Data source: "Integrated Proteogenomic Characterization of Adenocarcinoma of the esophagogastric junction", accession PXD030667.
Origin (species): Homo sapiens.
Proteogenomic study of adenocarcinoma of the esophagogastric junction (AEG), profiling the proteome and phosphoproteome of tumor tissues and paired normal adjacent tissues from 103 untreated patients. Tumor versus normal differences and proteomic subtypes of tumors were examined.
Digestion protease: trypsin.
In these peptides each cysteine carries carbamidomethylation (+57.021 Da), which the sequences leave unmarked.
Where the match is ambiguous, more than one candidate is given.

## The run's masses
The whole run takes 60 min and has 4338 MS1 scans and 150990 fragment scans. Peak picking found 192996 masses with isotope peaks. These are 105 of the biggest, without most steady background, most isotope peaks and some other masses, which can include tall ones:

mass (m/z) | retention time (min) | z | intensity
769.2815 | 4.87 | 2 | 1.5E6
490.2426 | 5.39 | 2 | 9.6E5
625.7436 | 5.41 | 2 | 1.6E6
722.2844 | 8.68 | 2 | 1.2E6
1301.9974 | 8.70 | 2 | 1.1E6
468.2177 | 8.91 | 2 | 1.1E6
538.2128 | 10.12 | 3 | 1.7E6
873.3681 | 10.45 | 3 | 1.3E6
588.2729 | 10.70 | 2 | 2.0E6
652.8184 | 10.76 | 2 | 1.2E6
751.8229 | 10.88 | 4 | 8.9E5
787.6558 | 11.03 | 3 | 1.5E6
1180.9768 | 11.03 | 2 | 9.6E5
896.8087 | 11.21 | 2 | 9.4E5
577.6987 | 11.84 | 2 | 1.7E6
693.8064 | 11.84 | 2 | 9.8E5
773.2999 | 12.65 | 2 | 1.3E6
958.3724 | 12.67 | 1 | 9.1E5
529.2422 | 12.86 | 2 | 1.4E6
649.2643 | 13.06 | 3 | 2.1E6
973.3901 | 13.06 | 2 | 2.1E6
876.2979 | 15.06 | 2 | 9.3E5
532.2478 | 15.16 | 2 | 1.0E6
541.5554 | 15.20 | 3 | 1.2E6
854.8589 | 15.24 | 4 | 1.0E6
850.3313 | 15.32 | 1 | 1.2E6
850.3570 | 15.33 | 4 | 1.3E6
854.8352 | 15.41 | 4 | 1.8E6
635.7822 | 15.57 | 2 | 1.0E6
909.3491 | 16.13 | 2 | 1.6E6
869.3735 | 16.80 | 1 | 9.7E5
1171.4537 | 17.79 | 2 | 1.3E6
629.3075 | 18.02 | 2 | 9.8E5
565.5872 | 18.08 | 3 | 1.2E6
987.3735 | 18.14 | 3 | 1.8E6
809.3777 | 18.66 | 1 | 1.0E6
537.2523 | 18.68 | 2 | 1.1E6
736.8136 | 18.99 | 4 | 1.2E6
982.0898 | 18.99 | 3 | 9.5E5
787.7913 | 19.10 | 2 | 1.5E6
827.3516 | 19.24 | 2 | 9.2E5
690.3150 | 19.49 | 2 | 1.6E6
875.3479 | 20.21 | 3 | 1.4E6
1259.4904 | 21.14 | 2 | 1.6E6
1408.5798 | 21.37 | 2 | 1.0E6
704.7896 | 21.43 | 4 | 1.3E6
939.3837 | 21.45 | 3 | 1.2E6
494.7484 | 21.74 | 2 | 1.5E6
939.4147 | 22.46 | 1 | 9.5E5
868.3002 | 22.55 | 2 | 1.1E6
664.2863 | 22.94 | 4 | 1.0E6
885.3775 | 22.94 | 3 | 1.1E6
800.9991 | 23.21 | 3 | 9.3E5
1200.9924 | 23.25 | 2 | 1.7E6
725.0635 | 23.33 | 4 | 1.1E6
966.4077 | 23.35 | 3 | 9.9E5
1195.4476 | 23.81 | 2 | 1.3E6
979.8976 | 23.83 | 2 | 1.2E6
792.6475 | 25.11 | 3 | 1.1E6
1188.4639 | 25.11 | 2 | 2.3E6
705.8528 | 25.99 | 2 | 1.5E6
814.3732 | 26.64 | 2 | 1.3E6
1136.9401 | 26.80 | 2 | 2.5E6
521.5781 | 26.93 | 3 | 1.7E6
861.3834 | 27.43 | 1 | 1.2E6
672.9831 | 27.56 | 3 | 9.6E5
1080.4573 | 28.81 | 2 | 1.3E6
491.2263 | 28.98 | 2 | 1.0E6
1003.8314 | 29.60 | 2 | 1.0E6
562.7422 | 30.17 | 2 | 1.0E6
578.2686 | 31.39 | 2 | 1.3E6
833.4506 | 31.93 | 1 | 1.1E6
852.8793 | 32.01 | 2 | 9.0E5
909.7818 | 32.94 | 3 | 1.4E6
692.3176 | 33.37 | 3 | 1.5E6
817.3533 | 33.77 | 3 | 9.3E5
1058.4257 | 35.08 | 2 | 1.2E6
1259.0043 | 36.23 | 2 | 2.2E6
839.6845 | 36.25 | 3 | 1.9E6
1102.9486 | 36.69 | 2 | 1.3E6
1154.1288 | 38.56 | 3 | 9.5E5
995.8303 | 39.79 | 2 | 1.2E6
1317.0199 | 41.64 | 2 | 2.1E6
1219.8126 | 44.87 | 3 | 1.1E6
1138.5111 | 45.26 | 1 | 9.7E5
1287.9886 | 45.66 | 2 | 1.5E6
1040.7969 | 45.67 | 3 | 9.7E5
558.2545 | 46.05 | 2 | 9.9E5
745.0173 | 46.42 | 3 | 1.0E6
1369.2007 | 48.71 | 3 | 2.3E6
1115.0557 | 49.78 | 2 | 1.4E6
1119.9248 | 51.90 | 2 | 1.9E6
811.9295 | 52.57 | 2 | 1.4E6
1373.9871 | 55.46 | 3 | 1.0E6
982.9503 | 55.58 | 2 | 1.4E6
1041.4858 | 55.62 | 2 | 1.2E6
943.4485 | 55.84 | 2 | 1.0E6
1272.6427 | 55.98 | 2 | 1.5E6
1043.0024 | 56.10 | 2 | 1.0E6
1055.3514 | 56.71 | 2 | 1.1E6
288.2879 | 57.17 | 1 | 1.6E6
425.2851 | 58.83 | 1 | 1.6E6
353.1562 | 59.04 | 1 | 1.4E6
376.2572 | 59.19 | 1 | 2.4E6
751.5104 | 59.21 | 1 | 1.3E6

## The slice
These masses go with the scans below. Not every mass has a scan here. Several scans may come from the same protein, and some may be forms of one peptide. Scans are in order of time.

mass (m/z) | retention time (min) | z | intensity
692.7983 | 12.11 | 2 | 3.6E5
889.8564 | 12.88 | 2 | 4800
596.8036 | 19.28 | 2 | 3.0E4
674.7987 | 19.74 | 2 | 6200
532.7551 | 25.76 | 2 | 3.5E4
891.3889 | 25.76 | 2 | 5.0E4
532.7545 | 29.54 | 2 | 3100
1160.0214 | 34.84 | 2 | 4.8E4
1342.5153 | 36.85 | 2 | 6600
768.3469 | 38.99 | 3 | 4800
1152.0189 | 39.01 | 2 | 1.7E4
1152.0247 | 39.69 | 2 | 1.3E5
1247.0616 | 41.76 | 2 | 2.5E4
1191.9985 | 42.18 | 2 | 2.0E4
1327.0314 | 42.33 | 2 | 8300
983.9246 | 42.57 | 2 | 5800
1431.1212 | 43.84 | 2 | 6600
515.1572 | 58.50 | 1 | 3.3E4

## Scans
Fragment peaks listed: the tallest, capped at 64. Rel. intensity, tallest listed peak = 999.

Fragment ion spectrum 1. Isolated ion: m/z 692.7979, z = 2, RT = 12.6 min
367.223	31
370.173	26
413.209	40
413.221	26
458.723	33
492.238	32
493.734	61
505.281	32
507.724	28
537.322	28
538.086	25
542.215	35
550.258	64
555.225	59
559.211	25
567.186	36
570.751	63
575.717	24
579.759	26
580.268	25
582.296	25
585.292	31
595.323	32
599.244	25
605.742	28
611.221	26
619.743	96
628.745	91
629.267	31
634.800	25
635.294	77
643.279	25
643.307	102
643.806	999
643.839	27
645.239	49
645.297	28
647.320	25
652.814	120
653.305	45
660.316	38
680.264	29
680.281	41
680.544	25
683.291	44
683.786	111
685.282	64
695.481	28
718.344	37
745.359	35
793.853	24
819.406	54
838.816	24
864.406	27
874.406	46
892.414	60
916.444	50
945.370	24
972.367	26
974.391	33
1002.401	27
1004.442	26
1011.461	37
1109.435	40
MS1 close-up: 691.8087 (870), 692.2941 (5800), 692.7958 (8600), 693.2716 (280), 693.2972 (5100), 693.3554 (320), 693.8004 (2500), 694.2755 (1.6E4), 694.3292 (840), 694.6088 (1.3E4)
Ions assigned: 413.209 [y3 +HEK], 567.186 [b5], 680.281 [b6 +L], 972.367 [b8 +YE], 1109.435 [b9 +H], 555.225 [b9 2+], 619.743 [b10 2+ +E], 493.734 [y8-H2O 2+], 605.742 [y10-H2O 2+], 582.296 [b6-H3PO4], 745.359 [b7-H3PO4], 874.406 [b8-H3PO4], 1011.461 [b9-H3PO4], 570.751 [b10-H3PO4 2+], 611.221 [b10-NH3 2+], 643.806 [p-H3PO4 2+], 683.786 [p-H2O 2+], 559.211 [int. YEHE]
Match: RGS[+79.9663]GELYEHEK (99%)
Source protein: Phosphatidylinositol 4,5-bisphosphate 3-kinase catalytic subunit delta isoform (PIK3CD, O00329)

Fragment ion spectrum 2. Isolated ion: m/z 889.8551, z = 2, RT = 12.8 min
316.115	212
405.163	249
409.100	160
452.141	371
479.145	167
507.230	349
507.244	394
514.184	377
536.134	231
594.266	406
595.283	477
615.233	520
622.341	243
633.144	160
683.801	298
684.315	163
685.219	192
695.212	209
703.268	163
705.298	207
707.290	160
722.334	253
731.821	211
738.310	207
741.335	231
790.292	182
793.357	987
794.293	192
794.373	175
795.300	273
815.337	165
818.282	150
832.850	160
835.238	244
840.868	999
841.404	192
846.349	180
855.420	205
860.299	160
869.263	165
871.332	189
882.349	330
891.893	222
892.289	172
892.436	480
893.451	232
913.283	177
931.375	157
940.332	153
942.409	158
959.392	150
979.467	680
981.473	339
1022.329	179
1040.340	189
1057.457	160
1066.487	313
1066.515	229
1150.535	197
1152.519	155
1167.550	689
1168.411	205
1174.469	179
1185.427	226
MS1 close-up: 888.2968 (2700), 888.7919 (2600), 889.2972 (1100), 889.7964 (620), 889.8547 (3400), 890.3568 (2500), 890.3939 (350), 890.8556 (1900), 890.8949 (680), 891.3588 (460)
Ions assigned: 507.244 [y5], 594.266 [y6 +S], 722.334 [y7 +Q], 793.357 [y8 +A], 892.436 [y9 +V], 979.467 [y10 +S], 1066.515 [y11 +S], 1167.550 [y12 +T], 1185.427 [b11], 705.298 [y7-NH3], 1150.535 [y12-NH3], 683.801 [y14-NH3 2+], 514.184 [b5-H3PO4], 615.233 [b6-H3PO4], 695.212 [b6-H2O], 869.263 [b8-H2O], 959.392 [b10-H3PO4], 1040.340 [b10-NH3], 1168.411 [b11-NH3], 840.868 [p-H3PO4 2+], 405.163 [int. SETS]
Match: S[+79.9663]NNSETSSVAQSGSESK (55%); else SNNS[+79.9663]ETSSVAQSGSESK (45%)
The peaks do not settle the modification site.
Source protein: E3 SUMO-protein ligase RanBP2 (RANBP2, P49792) (or a close relative)

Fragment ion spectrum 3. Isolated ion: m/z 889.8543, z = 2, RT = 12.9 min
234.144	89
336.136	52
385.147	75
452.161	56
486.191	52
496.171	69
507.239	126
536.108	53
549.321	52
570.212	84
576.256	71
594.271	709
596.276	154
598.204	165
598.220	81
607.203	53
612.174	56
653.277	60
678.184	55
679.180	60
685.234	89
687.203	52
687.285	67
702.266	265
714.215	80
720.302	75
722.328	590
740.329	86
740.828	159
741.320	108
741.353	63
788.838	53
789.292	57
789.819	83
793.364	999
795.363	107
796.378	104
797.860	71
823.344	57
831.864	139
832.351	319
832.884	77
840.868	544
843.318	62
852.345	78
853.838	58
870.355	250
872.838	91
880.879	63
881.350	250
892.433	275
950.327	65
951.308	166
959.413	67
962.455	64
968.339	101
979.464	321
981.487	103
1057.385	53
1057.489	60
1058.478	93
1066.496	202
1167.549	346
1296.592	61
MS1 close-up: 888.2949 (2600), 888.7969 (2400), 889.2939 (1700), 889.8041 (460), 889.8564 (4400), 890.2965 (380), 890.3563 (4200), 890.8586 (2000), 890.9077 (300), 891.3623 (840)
Ions assigned: 234.144 [y2 +SK], 507.239 [y5 +GSE], 594.271 [y6 +S], 722.328 [y7 +Q], 793.364 [y8 +A], 892.433 [y9 +V], 979.464 [y10 +S], 1066.496 [y11 +S], 1167.549 [y12 +T], 1296.592 [y13 +E], 1057.385 [b10], 576.256 [y6-H2O], 740.329 [y15-H3PO4 2+], 385.147 [b4-H3PO4], 702.266 [b7-H3PO4], 789.292 [b8-H3PO4], 968.339 [b9-H2O], 840.868 [p-H3PO4 2+]
Match: SNNS[+79.9663]ETSSVAQSGSESK (80%); else S[+79.9663]NNSETSSVAQSGSESK (15%)
The peaks do not settle the modification site.
Source protein: E3 SUMO-protein ligase RanBP2 (RANBP2, P49792) (or a close relative)

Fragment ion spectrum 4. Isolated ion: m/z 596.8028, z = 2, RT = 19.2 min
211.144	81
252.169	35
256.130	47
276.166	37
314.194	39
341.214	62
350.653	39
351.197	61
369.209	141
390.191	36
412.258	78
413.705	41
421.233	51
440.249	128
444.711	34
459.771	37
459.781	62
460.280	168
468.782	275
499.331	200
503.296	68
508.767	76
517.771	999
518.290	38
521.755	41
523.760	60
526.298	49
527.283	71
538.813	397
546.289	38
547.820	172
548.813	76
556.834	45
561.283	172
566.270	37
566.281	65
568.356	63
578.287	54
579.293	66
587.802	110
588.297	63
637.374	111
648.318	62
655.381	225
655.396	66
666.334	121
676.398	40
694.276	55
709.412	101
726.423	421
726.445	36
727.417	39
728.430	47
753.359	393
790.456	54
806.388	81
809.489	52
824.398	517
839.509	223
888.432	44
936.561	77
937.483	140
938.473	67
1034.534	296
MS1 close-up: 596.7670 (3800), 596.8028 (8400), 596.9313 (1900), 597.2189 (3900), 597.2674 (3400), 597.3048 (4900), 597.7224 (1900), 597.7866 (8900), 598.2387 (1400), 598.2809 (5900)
Ions assigned: 499.331 [y4], 666.334 [y5 +S[+79.9663]], 753.359 [y6 +S], 824.398 [y7 +A], 937.483 [y8 +L], 1034.534 [y9 +P], 517.771 [y9 2+], 561.283 [y10 2+ +S], 256.130 [b3 +ASP], 369.209 [b4 +L], 440.249 [b5 +A], 527.283 [b6 +S], 694.276 [b7 +S[+79.9663]], 523.760 [b10 2+ +PVR], 568.356 [y5-H3PO4], 648.318 [y5-H2O], 655.381 [y6-H3PO4], 726.423 [y7-H3PO4], 806.388 [y7-H2O], 839.509 [y8-H3PO4], 936.561 [y9-H3PO4], 468.782 [y9-H3PO4 2+], 508.767 [y9-H2O 2+], 351.197 [b4-H2O], 341.214 [a4], 547.820 [p-H3PO4 2+], 587.802 [p-H2O 2+], 588.297 [p-NH3 2+], 211.144 [int. PL]
Match: ASPLASS[+79.9663]PVRK (99%)
Source protein: E3 SUMO-protein ligase RanBP2 (RANBP2, P49792) (or a close relative)

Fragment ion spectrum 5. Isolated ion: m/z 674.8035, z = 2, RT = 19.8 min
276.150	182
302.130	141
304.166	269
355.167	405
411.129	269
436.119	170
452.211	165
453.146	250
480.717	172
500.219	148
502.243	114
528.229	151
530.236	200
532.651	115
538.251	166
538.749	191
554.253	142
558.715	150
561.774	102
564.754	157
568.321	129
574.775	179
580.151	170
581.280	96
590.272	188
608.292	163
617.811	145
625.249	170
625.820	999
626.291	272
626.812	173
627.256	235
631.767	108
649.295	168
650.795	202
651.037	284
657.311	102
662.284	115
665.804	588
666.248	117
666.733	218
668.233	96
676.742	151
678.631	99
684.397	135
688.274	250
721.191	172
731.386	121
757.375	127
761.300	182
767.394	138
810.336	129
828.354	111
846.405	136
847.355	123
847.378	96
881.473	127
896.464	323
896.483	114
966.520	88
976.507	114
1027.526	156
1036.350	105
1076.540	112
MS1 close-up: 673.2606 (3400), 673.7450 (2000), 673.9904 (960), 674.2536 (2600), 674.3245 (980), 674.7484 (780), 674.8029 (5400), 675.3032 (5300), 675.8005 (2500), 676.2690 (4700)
Ions assigned: 276.150 [y2 +EK], 502.243 [y4 +PE], 896.464 [y8], 453.146 [b3 +ERS[+79.9663]], 847.378 [b7], 355.167 [b3-H3PO4], 436.119 [b3-NH3], 528.229 [b9-H2O 2+], 625.820 [p-H3PO4 2+], 665.804 [p-H2O 2+]
Match: ERS[+79.9663]PPLSPEEK (90%)
Source protein: Jouberin (AHI1, Q8N157)

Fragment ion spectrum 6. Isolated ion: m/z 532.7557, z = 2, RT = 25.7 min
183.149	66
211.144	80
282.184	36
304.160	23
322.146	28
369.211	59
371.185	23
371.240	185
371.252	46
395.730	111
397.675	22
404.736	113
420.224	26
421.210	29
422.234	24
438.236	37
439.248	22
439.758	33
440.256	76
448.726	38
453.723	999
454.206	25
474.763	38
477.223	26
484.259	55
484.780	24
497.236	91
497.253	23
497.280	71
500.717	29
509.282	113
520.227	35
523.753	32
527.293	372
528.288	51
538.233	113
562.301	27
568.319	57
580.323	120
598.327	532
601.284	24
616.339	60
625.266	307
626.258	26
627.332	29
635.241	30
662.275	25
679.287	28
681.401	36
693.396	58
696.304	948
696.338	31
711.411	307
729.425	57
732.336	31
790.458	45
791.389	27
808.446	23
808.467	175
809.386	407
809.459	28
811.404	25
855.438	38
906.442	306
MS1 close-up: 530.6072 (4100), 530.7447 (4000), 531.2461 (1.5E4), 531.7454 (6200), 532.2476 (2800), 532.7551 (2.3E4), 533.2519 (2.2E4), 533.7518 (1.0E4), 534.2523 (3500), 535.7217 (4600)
Against scan 4, this peptide measures about 128.09 Da lighter. Recurring here: that scan's b4 and b5. Shifted by that mass: scan 4's y4 to 371.240 (y3 here), y5 to 538.233 (y4 here), y6 to 625.266 (y5 here), y7 to 696.304 (y6 here), y8 to 809.386 (y7 here).
Ions assigned: 371.240 [y3 +PVR], 538.233 [y4 +S[+79.9663]], 625.266 [y5 +S], 696.304 [y6 +A], 809.386 [y7 +L], 906.442 [y8 +P], 453.723 [y8 2+], 497.236 [y9 2+ +S], 369.211 [b4], 440.256 [b5 +A], 520.227 [y4-H2O], 527.293 [y5-H3PO4], 598.327 [y6-H3PO4], 679.287 [y6-NH3], 711.411 [y7-H3PO4], 791.389 [y7-H2O], 808.467 [y8-H3PO4], 404.736 [y8-H3PO4 2+], 422.234 [b5-H2O], 523.753 [p-H2O 2+], 183.149 [int. PL-CO], 211.144 [int. PL]
Match: ASPLASS[+79.9663]PVR (99%)
Source protein: E3 SUMO-protein ligase RanBP2 (RANBP2, P49792) (or a close relative)

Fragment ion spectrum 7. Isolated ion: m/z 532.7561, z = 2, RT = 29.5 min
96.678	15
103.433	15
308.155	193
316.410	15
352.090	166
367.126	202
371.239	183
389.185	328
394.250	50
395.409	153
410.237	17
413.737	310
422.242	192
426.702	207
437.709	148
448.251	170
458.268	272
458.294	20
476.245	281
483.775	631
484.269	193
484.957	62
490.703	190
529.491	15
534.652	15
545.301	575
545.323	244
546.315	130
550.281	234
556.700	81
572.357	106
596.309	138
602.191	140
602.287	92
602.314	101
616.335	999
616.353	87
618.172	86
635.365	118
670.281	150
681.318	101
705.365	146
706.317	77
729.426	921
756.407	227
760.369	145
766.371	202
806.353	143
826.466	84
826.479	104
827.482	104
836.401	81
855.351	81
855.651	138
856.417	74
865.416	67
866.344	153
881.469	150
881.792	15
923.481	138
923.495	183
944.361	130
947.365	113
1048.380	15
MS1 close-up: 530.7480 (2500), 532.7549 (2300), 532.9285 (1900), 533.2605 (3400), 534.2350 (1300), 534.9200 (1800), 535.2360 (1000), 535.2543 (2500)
Ions assigned: 371.239 [y3 +PVR], 458.268 [y4 +S], 545.301 [y5 +S], 616.335 [y6 +A], 729.426 [y7 +L], 826.479 [y8 +P], 413.737 [y8 2+], 448.251 [y9-H3PO4 2+], 422.242 [b5-H3PO4], 596.309 [b7-H3PO4], 483.775 [p-H3PO4 2+], 827.482 [y8 13C]
Match: AS[+79.9663]PLASSPVR (99%)
Source protein: E3 SUMO-protein ligase RanBP2 (RANBP2, P49792) (or a close relative)

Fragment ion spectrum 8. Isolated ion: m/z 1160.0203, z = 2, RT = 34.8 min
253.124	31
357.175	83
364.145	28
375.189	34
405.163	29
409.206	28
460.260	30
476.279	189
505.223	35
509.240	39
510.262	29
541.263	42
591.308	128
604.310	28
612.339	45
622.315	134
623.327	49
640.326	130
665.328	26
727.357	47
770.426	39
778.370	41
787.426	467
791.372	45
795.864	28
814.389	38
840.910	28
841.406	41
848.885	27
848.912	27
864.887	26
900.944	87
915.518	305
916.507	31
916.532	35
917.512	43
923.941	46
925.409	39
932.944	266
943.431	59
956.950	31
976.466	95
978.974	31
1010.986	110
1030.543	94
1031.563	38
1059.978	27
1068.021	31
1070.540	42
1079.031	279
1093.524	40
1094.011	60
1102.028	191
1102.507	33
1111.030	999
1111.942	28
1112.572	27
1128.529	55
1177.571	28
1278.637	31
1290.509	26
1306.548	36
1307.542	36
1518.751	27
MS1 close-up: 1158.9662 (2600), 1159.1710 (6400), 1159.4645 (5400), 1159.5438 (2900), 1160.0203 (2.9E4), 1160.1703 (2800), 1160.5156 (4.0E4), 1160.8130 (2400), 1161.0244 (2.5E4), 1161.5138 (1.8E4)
Ions assigned: 476.279 [y4], 591.308 [y5 +D], 787.426 [y7 +PV], 915.518 [y8 +K], 1030.543 [y9 +D], 1177.571 [y10 +M[+15.9949]], 1278.637 [y11 +T], 791.372 [y14 2+ +SSE], 840.910 [y15 2+ +V], 932.944 [y17 2+ +PS], 976.466 [y18 2+ +S], 1059.978 [y19 2+ +S[+79.9663]], 864.887 [b16 2+], 900.944 [y17-CH4SO 2+], 923.941 [y17-H2O 2+], 1010.986 [y19-H3PO4 2+], 357.175 [b4-H3PO4], 541.263 [b6-H3PO4], 640.326 [b7-H3PO4], 727.357 [b8-H3PO4], 814.389 [b9-H3PO4], 943.431 [b10-H3PO4], 1306.548 [b13-H3PO4], 1111.030 [p-H3PO4 2+], 405.163 [int. SSET], 841.406 [y15 2+ 13C], 1307.542 [b13-H3PO4 13C]
Match: SIS[+79.9663]SPSVSSETM[+15.9949]DKPVDLSTR (40%); else SISSPS[+79.9663]VSSETM[+15.9949]DKPVDLSTR (35%); else SISS[+79.9663]PSVSSETM[+15.9949]DKPVDLSTR (15%); else S[+79.9663]ISSPSVSSETM[+15.9949]DKPVDLSTR (10%)
The peaks do not settle the modification site.
Source protein: E3 SUMO-protein ligase RanBP2 (RANBP2, P49792)

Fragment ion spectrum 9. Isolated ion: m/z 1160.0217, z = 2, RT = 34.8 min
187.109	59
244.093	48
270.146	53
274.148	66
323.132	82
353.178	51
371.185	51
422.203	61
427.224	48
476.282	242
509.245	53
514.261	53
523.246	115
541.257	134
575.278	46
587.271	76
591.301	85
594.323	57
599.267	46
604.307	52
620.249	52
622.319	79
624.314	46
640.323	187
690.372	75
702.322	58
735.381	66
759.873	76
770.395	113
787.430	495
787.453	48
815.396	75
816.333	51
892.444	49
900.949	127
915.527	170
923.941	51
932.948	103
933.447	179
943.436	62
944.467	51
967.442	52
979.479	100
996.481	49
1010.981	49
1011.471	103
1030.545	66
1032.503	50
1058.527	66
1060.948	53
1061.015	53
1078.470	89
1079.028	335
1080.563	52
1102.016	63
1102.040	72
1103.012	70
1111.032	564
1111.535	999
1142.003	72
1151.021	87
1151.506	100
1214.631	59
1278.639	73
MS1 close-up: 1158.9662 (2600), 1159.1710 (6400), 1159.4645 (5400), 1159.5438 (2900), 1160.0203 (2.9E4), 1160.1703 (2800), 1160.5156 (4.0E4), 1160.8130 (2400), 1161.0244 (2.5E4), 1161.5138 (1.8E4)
Ions assigned: 476.282 [y4], 591.301 [y5 +D], 690.372 [y6 +V], 787.430 [y7 +P], 915.527 [y8 +K], 1030.545 [y9 +D], 1278.639 [y11 +TM[+15.9949]], 932.948 [y17 2+], 770.395 [y7-NH3], 1214.631 [y11-CH4SO], 900.949 [y17-CH4SO 2+], 923.941 [y17-H2O 2+], 1010.981 [y19-H3PO4 2+], 270.146 [b3-H2O], 541.257 [b6-H3PO4], 640.323 [b7-H3PO4], 943.436 [b10-H3PO4], 1111.032 [p-H3PO4 2+], 1151.021 [p-H2O 2+], 1151.506 [p-NH3 2+], 933.447 [y17 2+ 13C], 1111.535 [p-H3PO4 2+ 13C]
Match: SISS[+79.9663]PSVSSETM[+15.9949]DKPVDLSTR (25%); else SISSPS[+79.9663]VSSETM[+15.9949]DKPVDLSTR (20%); else SISSPSVSS[+79.9663]ETM[+15.9949]DKPVDLSTR (20%); else SISSPSVS[+79.9663]SETM[+15.9949]DKPVDLSTR (10%)
The peaks do not settle the modification site.
Source protein: E3 SUMO-protein ligase RanBP2 (RANBP2, P49792), if the peptide is right

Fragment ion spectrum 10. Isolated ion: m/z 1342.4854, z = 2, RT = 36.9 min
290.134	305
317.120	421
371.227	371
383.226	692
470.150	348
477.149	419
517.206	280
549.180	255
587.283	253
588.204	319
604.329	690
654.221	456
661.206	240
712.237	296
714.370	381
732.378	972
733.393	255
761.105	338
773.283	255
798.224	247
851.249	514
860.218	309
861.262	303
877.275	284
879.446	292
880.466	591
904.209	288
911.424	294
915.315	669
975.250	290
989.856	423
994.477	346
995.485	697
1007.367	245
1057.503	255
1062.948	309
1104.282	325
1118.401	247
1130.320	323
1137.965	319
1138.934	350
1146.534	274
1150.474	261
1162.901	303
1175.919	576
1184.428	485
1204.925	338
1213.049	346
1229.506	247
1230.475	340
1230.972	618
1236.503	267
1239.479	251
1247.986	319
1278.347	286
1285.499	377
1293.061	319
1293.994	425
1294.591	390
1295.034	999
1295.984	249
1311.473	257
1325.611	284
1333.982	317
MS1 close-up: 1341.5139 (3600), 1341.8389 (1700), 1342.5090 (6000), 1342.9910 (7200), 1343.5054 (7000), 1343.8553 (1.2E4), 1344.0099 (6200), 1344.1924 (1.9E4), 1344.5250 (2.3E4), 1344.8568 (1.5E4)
Ions assigned: 604.329 [y5], 732.378 [y6 +Q], 879.446 [y7 +F], 994.477 [y8 +D], 1294.591 [y11 +NGE], 1184.428 [y20 2+], 317.120 [b3 +CGV], 477.149 [b4 +C], 860.218 [b7 +S[+79.9663]DT], 975.250 [b8 +D], 1104.282 [b9 +E], 371.227 [y3-NH3], 714.370 [y6-H2O], 1175.919 [y20-NH3 2+], 661.206 [b6-H3PO4], 877.275 [b8-H3PO4], 1333.982 [p-NH3 2+]
Match: CGVCS[+79.9663]DTDEDNGNGEDFQSELQK (60%); else CGVCSDT[+79.9663]DEDNGNGEDFQSELQK (30%)
The peaks do not settle the modification site.
Source protein: E3 SUMO-protein ligase RanBP2 (RANBP2, P49792)

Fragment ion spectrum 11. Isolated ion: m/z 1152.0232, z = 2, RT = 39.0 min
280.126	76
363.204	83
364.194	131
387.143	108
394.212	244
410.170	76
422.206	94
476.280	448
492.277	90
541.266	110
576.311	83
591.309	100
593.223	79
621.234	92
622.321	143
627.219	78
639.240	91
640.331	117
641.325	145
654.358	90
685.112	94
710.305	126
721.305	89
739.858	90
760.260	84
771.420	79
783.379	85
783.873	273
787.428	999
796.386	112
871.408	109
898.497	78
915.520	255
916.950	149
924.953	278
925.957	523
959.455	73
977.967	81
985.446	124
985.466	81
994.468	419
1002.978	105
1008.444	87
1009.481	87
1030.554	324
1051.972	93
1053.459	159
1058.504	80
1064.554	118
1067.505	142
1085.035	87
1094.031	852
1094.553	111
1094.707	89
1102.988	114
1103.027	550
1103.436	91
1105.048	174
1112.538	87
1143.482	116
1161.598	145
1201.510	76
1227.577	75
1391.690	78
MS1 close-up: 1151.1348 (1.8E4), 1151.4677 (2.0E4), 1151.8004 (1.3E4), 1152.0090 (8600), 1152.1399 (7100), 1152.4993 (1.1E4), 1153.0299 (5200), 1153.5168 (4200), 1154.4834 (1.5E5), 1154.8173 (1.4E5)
Ions assigned: 363.204 [y3 +STR], 476.280 [y4 +L], 591.309 [y5 +D], 787.428 [y7 +PV], 915.520 [y8 +K], 1030.554 [y9 +D], 1161.598 [y10 +M], 1391.690 [y12 +ET], 739.858 [y13 2+ +S], 783.379 [y14 2+ +S], 924.953 [y17 2+ +PSV], 1008.444 [y18 2+ +S[+79.9663]], 1051.972 [y19 2+ +S], 639.240 [b6], 898.497 [y8-NH3], 959.455 [y18-H3PO4 2+], 1002.978 [y19-H3PO4 2+], 541.266 [b6-H3PO4], 621.234 [b6-H2O], 640.331 [b7-H3PO4], 1103.027 [p-H3PO4 2+]
Match: SISS[+79.9663]PSVSSETMDKPVDLSTR (90%); else SIS[+79.9663]SPSVSSETMDKPVDLSTR (5%)
The peaks do not settle the modification site.
Source protein: E3 SUMO-protein ligase RanBP2 (RANBP2, P49792)

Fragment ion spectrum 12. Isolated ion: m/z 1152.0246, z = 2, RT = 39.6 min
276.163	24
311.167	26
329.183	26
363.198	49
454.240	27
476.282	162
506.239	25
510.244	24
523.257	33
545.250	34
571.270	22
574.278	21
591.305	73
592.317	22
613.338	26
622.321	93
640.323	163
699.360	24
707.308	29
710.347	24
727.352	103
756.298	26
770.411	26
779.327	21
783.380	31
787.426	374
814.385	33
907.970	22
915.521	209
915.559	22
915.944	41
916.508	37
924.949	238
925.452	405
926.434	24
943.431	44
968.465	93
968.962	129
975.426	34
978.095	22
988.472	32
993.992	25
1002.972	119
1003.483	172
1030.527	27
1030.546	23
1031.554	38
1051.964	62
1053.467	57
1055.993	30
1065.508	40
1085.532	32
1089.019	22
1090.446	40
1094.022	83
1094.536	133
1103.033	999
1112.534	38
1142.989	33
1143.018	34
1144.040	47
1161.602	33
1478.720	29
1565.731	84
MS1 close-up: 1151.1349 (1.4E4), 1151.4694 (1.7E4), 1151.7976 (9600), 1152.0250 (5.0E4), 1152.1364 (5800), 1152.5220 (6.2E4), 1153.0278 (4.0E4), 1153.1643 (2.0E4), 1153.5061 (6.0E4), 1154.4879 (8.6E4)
Same precursor as scan 11. A modification may sit on another residue here, which would move the fragments between the two sites. Recurring here: scan 11's y5, y7, y8, y9, y10, y14 2+, y17 2+ and y19 2+.
Ions assigned: 276.163 [y2 +TR], 363.198 [y3 +S], 476.282 [y4 +L], 591.305 [y5 +D], 787.426 [y7 +PV], 915.521 [y8 +K], 1030.546 [y9 +D], 1161.602 [y10 +M], 1478.720 [y13 +SET], 1565.731 [y14 +S], 783.380 [y14 2+], 924.949 [y17 2+ +PSV], 968.465 [y18 2+ +S], 1051.964 [y19 2+ +S[+79.9663]], 574.278 [y5-NH3], 770.411 [y7-NH3], 915.944 [y17-H2O 2+], 1002.972 [y19-H3PO4 2+], 640.323 [b7-H3PO4], 727.352 [b8-H3PO4], 814.385 [b9-H3PO4], 943.431 [b10-H3PO4], 1103.033 [p-H3PO4 2+], 1143.018 [p-H2O 2+], 925.452 [y17 2+ 13C], 968.962 [y18 2+ 13C]
Match: SIS[+79.9663]SPSVSSETMDKPVDLSTR (80%); else SISS[+79.9663]PSVSSETMDKPVDLSTR (10%)
The peaks do not settle the modification site.
Source protein: E3 SUMO-protein ligase RanBP2 (RANBP2, P49792)

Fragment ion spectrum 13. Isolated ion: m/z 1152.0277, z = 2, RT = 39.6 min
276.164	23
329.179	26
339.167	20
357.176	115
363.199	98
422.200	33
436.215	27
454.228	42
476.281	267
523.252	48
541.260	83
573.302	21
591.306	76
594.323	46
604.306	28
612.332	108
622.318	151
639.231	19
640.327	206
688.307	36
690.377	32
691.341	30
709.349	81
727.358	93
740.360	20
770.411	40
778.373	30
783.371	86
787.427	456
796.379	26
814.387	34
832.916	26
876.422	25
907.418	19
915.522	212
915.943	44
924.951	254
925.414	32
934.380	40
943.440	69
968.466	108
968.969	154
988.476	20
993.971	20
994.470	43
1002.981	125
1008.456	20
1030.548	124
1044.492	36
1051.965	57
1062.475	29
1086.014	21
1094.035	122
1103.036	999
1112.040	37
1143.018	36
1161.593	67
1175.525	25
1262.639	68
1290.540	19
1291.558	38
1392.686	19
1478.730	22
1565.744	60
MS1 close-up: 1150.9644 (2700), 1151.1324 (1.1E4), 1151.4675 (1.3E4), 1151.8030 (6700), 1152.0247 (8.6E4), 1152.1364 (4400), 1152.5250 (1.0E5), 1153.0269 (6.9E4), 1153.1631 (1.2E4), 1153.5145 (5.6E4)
The same precursor as scan 11. Shared peaks include scan 11's y7, y8, y9, y10, y14 2+, y17 2+, y18 2+ and y19 2+.
Ions assigned: 276.164 [y2 +TR], 363.199 [y3 +S], 476.281 [y4 +L], 591.306 [y5 +D], 690.377 [y6 +V], 787.427 [y7 +P], 915.522 [y8 +K], 1030.548 [y9 +D], 1161.593 [y10 +M], 1262.639 [y11 +T], 1478.730 [y13 +SE], 1565.744 [y14 +S], 783.371 [y14 2+], 832.916 [y15 2+ +V], 876.422 [y16 2+ +S], 924.951 [y17 2+ +P], 1008.456 [y18 2+ +S[+79.9663]], 1051.965 [y19 2+ +S], 639.231 [b6], 573.302 [y5-H2O], 770.411 [y7-NH3], 915.943 [y17-H2O 2+], 1002.981 [y19-H3PO4 2+], 357.176 [b4-H3PO4], 454.228 [b5-H3PO4], 541.260 [b6-H3PO4], 640.327 [b7-H3PO4], 727.358 [b8-H3PO4], 814.387 [b9-H3PO4], 943.440 [b10-H3PO4], 1044.492 [b11-H3PO4], 1175.525 [b12-H3PO4], 1290.540 [b13-H3PO4], 1103.036 [p-H3PO4 2+], 1143.018 [p-H2O 2+]
Match: SISS[+79.9663]PSVSSETMDKPVDLSTR (55%); else SIS[+79.9663]SPSVSSETMDKPVDLSTR (45%)
The peaks do not settle the modification site.
Source protein: E3 SUMO-protein ligase RanBP2 (RANBP2, P49792)

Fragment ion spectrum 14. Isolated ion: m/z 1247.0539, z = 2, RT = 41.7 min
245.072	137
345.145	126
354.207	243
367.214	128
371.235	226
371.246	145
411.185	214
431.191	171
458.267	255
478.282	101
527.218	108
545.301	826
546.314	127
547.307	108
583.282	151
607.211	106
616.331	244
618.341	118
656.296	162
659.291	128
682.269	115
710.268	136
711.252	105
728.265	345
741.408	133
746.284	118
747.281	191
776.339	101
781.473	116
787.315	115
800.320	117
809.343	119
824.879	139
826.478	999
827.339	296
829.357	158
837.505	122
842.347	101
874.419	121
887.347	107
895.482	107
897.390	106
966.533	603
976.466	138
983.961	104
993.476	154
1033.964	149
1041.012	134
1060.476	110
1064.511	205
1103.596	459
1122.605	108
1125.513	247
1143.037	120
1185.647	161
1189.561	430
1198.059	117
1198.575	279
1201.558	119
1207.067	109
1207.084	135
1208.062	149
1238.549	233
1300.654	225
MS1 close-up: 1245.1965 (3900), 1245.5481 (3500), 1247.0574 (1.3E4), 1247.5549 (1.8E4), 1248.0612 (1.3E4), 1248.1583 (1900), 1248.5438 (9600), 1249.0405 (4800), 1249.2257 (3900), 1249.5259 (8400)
Relative to scan 7, this peptide measures about 1428.60 Da heavier. Shared peaks include scan 7's y3, y4, y5, y6 and y8.
Ions assigned: 371.235 [y3 +PVR], 458.267 [y4 +S], 545.301 [y5 +S], 616.331 [y6 +A], 826.478 [y8 +PL], 993.476 [y9 +S[+79.9663]], 1064.511 [y10 +A], 1201.558 [y11 +H], 1300.654 [y12 +V], 824.879 [y16 2+], 874.419 [y17 2+ +V], 245.072 [b2 +ED], 746.284 [b7], 354.207 [y3-NH3], 895.482 [y9-H3PO4], 976.466 [y9-NH3], 966.533 [y10-H3PO4], 1103.596 [y11-H3PO4], 983.961 [y20-H3PO4 2+], 411.185 [b4-H2O], 728.265 [b7-H2O], 827.339 [b8-H2O], 1198.059 [p-H3PO4 2+], 1238.549 [p-NH3 2+]
Match: EDALDDSVSSSSVHAS[+79.9663]PLASSPVR (99%)
Source protein: E3 SUMO-protein ligase RanBP2 (RANBP2, P49792) (or a close relative)

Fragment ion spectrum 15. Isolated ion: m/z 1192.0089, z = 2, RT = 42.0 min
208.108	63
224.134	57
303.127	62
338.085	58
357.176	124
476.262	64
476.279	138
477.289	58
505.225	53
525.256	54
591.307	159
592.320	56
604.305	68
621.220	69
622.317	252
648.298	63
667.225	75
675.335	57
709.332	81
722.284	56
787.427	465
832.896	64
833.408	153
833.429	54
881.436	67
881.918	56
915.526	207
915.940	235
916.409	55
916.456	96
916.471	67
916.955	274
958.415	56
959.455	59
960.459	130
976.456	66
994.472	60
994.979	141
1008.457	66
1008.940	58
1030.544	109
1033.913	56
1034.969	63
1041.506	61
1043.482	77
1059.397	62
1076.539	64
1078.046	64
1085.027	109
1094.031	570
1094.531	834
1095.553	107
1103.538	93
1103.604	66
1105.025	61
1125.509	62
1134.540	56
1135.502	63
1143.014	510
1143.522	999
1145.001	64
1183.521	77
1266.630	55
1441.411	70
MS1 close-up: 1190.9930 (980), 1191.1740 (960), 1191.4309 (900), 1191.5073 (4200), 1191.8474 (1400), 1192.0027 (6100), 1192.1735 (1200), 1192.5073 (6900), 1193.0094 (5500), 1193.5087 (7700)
Ions assigned: 476.279 [y4], 591.307 [y5 +D], 787.427 [y7 +PV], 915.526 [y8 +K], 1030.544 [y9 +D], 832.896 [y15 2+], 916.409 [y16 2+ +S[+79.9663]], 1008.457 [y18 2+ +SP], 915.940 [y17-H3PO4 2+], 959.455 [y18-H3PO4 2+], 357.176 [b4-H3PO4], 621.220 [b6-H3PO4], 1143.014 [p-H3PO4 2+], 1143.522 [p-H3PO4 2+ 13C]
Match: S[+79.9663]ISSPS[+79.9663]VSSETMDKPVDLSTR (50%); else SIS[+79.9663]SPS[+79.9663]VSSETMDKPVDLSTR (10%); else S[+79.9663]ISSPSVSS[+79.9663]ETMDKPVDLSTR (5%); else S[+79.9663]ISSPSVS[+79.9663]SETMDKPVDLSTR (5%)
The peaks do not settle the modification site.
Source protein: E3 SUMO-protein ligase RanBP2 (RANBP2, P49792), if the peptide is right

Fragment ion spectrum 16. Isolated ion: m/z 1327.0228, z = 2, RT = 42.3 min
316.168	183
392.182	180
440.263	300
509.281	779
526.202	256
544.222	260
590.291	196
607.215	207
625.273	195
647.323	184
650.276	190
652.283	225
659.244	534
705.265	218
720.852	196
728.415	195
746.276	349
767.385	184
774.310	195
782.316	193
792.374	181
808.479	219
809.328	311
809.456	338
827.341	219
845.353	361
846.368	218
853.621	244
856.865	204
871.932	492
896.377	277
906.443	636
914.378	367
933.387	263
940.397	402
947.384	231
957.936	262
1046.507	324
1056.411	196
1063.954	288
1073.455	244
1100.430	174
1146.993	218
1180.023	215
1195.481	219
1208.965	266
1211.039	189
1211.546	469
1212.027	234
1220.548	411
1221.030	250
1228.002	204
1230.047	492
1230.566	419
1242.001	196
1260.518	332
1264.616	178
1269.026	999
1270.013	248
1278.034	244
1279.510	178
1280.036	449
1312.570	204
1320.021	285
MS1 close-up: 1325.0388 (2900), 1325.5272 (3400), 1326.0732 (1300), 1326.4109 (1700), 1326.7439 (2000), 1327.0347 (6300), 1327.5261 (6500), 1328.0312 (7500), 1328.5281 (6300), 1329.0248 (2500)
Ions assigned: 625.273 [y5], 906.443 [y8 +PLA], 1073.455 [y9 +S[+79.9663]], 774.310 [y13 2+], 544.222 [b5], 659.244 [b6 +D], 746.276 [b7 +S], 845.353 [b8 +V], 440.263 [y4-H3PO4], 792.374 [y7-NH3], 808.479 [y8-H3PO4], 1056.411 [y9-NH3], 1046.507 [y10-H3PO4], 1063.954 [y20-H3PO4 2+], 827.341 [b8-H2O], 914.378 [b9-H2O], 1278.034 [p-H3PO4 2+]
Match: EDALDDSVSSSS[+79.9663]VHAS[+79.9663]PLASS[+79.9663]PVR (40%); else EDALDDSVSSSS[+79.9663]VHAS[+79.9663]PLAS[+79.9663]SPVR (5%); else EDALDDSVSSS[+79.9663]SVHAS[+79.9663]PLASS[+79.9663]PVR (5%); else EDALDDSVS[+79.9663]SSSVHAS[+79.9663]PLASS[+79.9663]PVR (5%)
The peaks do not settle the modification site.
Source protein: E3 SUMO-protein ligase RanBP2 (RANBP2, P49792) (or a close relative), if the peptide is right

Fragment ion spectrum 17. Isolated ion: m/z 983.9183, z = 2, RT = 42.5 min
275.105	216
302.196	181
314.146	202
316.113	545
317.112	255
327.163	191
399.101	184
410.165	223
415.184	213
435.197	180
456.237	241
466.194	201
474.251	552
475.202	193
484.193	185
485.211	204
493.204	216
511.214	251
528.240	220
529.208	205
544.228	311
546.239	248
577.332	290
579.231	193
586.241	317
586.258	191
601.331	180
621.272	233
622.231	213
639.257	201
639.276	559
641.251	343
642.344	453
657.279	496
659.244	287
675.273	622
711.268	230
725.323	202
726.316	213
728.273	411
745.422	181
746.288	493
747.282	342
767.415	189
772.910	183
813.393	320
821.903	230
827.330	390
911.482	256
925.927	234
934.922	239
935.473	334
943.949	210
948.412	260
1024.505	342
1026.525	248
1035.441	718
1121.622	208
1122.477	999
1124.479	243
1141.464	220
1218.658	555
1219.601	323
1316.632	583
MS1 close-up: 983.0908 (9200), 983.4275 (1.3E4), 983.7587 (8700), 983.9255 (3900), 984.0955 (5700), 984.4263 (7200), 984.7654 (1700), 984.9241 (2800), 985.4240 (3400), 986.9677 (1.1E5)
Ions assigned: 675.273 [y6], 948.412 [y9 +SSV], 1035.441 [y10 +S], 1122.477 [y11 +S], 316.113 [b3 +EDA], 544.228 [b5 +LD], 659.244 [b6 +D], 746.288 [b7 +S], 657.279 [y6-H2O], 1024.505 [y11-H3PO4], 641.251 [b6-H2O], 728.273 [b7-H2O], 827.330 [b8-H2O], 934.922 [p-H3PO4 2+]
Match: EDALDDSVSSSSVHAS[+79.9663]PLA (85%)
Source protein: E3 SUMO-protein ligase RanBP2 (RANBP2, P49792) (or a close relative)

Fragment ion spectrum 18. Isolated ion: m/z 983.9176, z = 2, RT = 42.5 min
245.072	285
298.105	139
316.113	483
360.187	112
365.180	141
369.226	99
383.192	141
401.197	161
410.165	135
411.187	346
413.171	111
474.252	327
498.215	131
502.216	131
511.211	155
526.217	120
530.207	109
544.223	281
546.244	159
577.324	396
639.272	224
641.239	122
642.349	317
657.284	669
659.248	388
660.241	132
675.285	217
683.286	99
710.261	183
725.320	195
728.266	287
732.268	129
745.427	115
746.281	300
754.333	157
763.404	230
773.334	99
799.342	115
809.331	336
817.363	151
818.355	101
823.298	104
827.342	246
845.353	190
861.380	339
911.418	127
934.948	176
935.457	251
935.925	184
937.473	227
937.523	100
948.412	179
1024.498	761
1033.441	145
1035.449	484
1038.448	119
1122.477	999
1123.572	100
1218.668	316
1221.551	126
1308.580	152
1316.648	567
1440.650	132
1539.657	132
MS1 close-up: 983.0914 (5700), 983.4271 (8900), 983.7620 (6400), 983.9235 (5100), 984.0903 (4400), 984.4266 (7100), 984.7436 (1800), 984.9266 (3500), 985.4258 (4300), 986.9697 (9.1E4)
The same precursor as scan 17 and at about the same time. The peaks in common include that scan's b3, b5, b6, b7, y6, y9, y10 and y11.
Ions assigned: 675.285 [y6], 861.380 [y8 +SV], 948.412 [y9 +S], 1035.449 [y10 +S], 1122.477 [y11 +S], 1221.551 [y12 +V], 1308.580 [y13 +S], 245.072 [b2 +ED], 316.113 [b3 +A], 544.223 [b5 +LD], 659.248 [b6 +D], 746.281 [b7 +S], 845.353 [b8 +V], 763.404 [y8-H3PO4], 937.473 [y10-H3PO4], 1024.498 [y11-H3PO4], 1123.572 [y12-H3PO4], 1440.650 [y15-H3PO4], 817.363 [y16-H2O 2+], 298.105 [b3-H2O], 411.187 [b4-H2O], 526.217 [b5-H2O], 641.239 [b6-H2O], 728.266 [b7-H2O], 827.342 [b8-H2O]
Match: EDALDDSVSSSSVHAS[+79.9663]PLA (99%)
Source protein: E3 SUMO-protein ligase RanBP2 (RANBP2, P49792) (or a close relative)

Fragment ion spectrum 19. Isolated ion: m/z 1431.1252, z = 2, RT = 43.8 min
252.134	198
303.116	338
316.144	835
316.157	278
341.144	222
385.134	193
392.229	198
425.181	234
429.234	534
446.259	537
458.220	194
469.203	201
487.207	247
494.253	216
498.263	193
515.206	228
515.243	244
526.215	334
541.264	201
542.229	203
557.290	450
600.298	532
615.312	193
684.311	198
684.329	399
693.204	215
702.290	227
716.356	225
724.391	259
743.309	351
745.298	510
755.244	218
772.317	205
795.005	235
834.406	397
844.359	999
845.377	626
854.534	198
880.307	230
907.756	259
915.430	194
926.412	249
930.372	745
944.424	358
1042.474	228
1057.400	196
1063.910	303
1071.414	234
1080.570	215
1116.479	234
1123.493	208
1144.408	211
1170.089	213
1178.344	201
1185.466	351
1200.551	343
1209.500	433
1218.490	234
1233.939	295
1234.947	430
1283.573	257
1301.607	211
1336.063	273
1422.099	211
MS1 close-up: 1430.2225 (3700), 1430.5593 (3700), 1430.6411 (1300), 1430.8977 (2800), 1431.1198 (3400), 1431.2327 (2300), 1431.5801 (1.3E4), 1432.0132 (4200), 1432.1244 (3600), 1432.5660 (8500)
Ions assigned: 446.259 [y4], 930.372 [y8], 1116.479 [y10 +VS], 316.144 [b3 +TDV], 429.234 [b4 +I], 557.290 [b5 +Q], 844.359 [b8 +GDD], 1200.551 [b12], 1301.607 [b13 +T], 772.317 [y14-NH3 2+], 926.412 [b9-NH3], 1283.573 [b13-H2O], 1422.099 [p-H2O 2+]
Match: TDVIQGDDVADATSEVEVSSTS[+79.9663]ETTPK (30%); else TDVIQGDDVADATSEVEVSS[+79.9663]TSETTPK (25%); else TDVIQGDDVADATSEVEVSST[+79.9663]SETTPK (10%); else TDVIQGDDVADATSEVEVSSTSETT[+79.9663]PK (10%)
The peaks do not settle the modification site.
Source protein: E3 SUMO-protein ligase RanBP2 (RANBP2, P49792), if the peptide is right

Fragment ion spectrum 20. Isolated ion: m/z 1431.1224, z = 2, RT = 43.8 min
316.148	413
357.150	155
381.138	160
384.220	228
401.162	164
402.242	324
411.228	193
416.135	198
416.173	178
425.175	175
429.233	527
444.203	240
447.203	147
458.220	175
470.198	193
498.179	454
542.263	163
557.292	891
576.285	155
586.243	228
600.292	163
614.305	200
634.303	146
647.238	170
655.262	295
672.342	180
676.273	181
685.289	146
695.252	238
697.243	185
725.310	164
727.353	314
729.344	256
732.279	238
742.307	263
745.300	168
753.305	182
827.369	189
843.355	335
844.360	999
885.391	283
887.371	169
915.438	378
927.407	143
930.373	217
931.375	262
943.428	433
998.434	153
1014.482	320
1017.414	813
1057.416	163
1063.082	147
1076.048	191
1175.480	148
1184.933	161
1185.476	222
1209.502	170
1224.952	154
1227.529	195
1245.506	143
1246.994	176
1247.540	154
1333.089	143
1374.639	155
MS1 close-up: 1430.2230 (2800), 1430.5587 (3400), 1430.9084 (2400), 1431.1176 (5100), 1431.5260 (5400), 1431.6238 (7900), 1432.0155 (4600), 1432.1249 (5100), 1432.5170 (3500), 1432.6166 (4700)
Ions assigned: 425.175 [y3 +T[+79.9663]PK], 655.262 [y5 +ET], 742.307 [y6 +S], 843.355 [y7 +T], 930.373 [y8 +S], 1017.414 [y9 +S], 1245.506 [y11 +EV], 316.148 [b3 +TDV], 429.233 [b4 +I], 557.292 [b5 +Q], 614.305 [b6 +G], 729.344 [b7 +D], 844.360 [b8 +D], 943.428 [b9 +V], 1014.482 [b10 +A], 1227.529 [y11-H2O], 411.228 [b4-H2O], 915.438 [a9], 401.162 [int. DDVA], 416.135 [int. QGDD]
Match: TDVIQGDDVADATSEVEVSSTSETT[+79.9663]PK (95%)
Source protein: E3 SUMO-protein ligase RanBP2 (RANBP2, P49792)

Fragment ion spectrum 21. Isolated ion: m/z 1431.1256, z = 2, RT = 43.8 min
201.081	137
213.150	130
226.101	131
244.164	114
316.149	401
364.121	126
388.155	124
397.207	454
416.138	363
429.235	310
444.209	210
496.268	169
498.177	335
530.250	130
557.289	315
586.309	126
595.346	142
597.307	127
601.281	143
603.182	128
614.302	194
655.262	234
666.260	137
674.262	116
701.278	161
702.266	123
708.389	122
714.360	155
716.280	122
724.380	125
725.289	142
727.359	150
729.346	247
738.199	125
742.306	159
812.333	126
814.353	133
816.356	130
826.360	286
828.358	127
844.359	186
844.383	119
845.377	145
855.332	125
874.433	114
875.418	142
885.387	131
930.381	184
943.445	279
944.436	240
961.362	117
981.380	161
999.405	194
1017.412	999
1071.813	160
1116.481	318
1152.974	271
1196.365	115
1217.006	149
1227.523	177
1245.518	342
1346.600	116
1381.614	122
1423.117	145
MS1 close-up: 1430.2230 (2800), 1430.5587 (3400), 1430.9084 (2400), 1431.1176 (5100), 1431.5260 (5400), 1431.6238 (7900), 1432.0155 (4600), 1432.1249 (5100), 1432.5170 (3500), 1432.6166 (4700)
The same precursor as scan 20 and at about the same time. Shared peaks include that scan's b7, b8, b9, y5, y6, y8, y9 and y11.
Ions assigned: 244.164 [y2 +PK], 655.262 [y5 +ETT[+79.9663]], 742.306 [y6 +S], 930.381 [y8 +ST], 1017.412 [y9 +S], 1116.481 [y10 +V], 1245.518 [y11 +E], 1152.974 [y22 2+], 1217.006 [y23 2+ +Q], 316.149 [b3 +TDV], 429.235 [b4 +I], 557.289 [b5 +Q], 614.302 [b6 +G], 729.346 [b7 +D], 844.359 [b8 +D], 943.445 [b9 +V], 725.289 [y6-NH3], 999.405 [y9-H2O], 1227.523 [y11-H2O], 875.418 [y17-H3PO4 2+], 826.360 [b8-H2O], 416.138 [int. QGDD]
Match: TDVIQGDDVADATSEVEVSSTSETT[+79.9663]PK (70%); else TDVIQGDDVADATSEVEVSSTSET[+79.9663]TPK (15%); else TDVIQGDDVADATSEVEVSSTS[+79.9663]ETTPK (10%)
The peaks do not settle the modification site.
Source protein: E3 SUMO-protein ligase RanBP2 (RANBP2, P49792)

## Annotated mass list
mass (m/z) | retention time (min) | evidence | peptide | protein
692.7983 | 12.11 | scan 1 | RGS[+79.9663]GELYEHEK | PIK3CD
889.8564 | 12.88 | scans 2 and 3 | SNNS[+79.9663]ETSSVAQSGSESK (site uncertain) | RANBP2 (or a close relative)
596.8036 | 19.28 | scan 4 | ASPLASS[+79.9663]PVRK | RANBP2 (or a close relative)
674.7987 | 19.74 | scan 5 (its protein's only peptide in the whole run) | ERS[+79.9663]PPLSPEEK | AHI1 (rests on one peptide)
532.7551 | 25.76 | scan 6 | ASPLASS[+79.9663]PVR | RANBP2 (or a close relative)
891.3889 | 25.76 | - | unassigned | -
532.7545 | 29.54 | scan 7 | AS[+79.9663]PLASSPVR | RANBP2 (or a close relative)
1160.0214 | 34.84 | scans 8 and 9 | SIS[+79.9663]SPSVSSETM[+15.9949]DKPVDLSTR (site uncertain) | RANBP2
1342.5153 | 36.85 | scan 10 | CGVCS[+79.9663]DTDEDNGNGEDFQSELQK (site uncertain) | RANBP2
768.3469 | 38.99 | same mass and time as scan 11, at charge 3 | SISS[+79.9663]PSVSSETMDKPVDLSTR (site uncertain) | RANBP2
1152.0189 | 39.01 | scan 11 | SISS[+79.9663]PSVSSETMDKPVDLSTR (site uncertain) | RANBP2
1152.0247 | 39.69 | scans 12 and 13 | SIS[+79.9663]SPSVSSETMDKPVDLSTR (site uncertain) | RANBP2
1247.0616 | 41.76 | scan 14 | EDALDDSVSSSSVHAS[+79.9663]PLASSPVR | RANBP2 (or a close relative)
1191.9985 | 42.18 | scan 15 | S[+79.9663]ISSPS[+79.9663]VSSETMDKPVDLSTR (only a guess) | RANBP2, if the peptide is right
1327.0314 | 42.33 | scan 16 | EDALDDSVSSSS[+79.9663]VHAS[+79.9663]PLASS[+79.9663]PVR (only a guess) | RANBP2 (or a close relative), if the peptide is right
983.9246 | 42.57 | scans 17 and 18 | EDALDDSVSSSSVHAS[+79.9663]PLA | RANBP2 (or a close relative)
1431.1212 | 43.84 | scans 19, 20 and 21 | TDVIQGDDVADATSEVEVSSTSETT[+79.9663]PK | RANBP2
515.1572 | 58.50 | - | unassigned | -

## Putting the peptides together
- Scans 2, 3, 4, 6, 7, 8, 10, 11, 12, 13, 14, 17, 18, 20 and 21: 8 peptides of E3 SUMO-protein ligase RanBP2 (RANBP2, P49792). These scans cover residues 2231-2255, 2480-2506, 2555-2571, 2737-2759 and 2802-2822 of its 3224 residues. 5 of the peptides could also come from a close relative. Scans 9, 15, 16 and 19 may belong here too.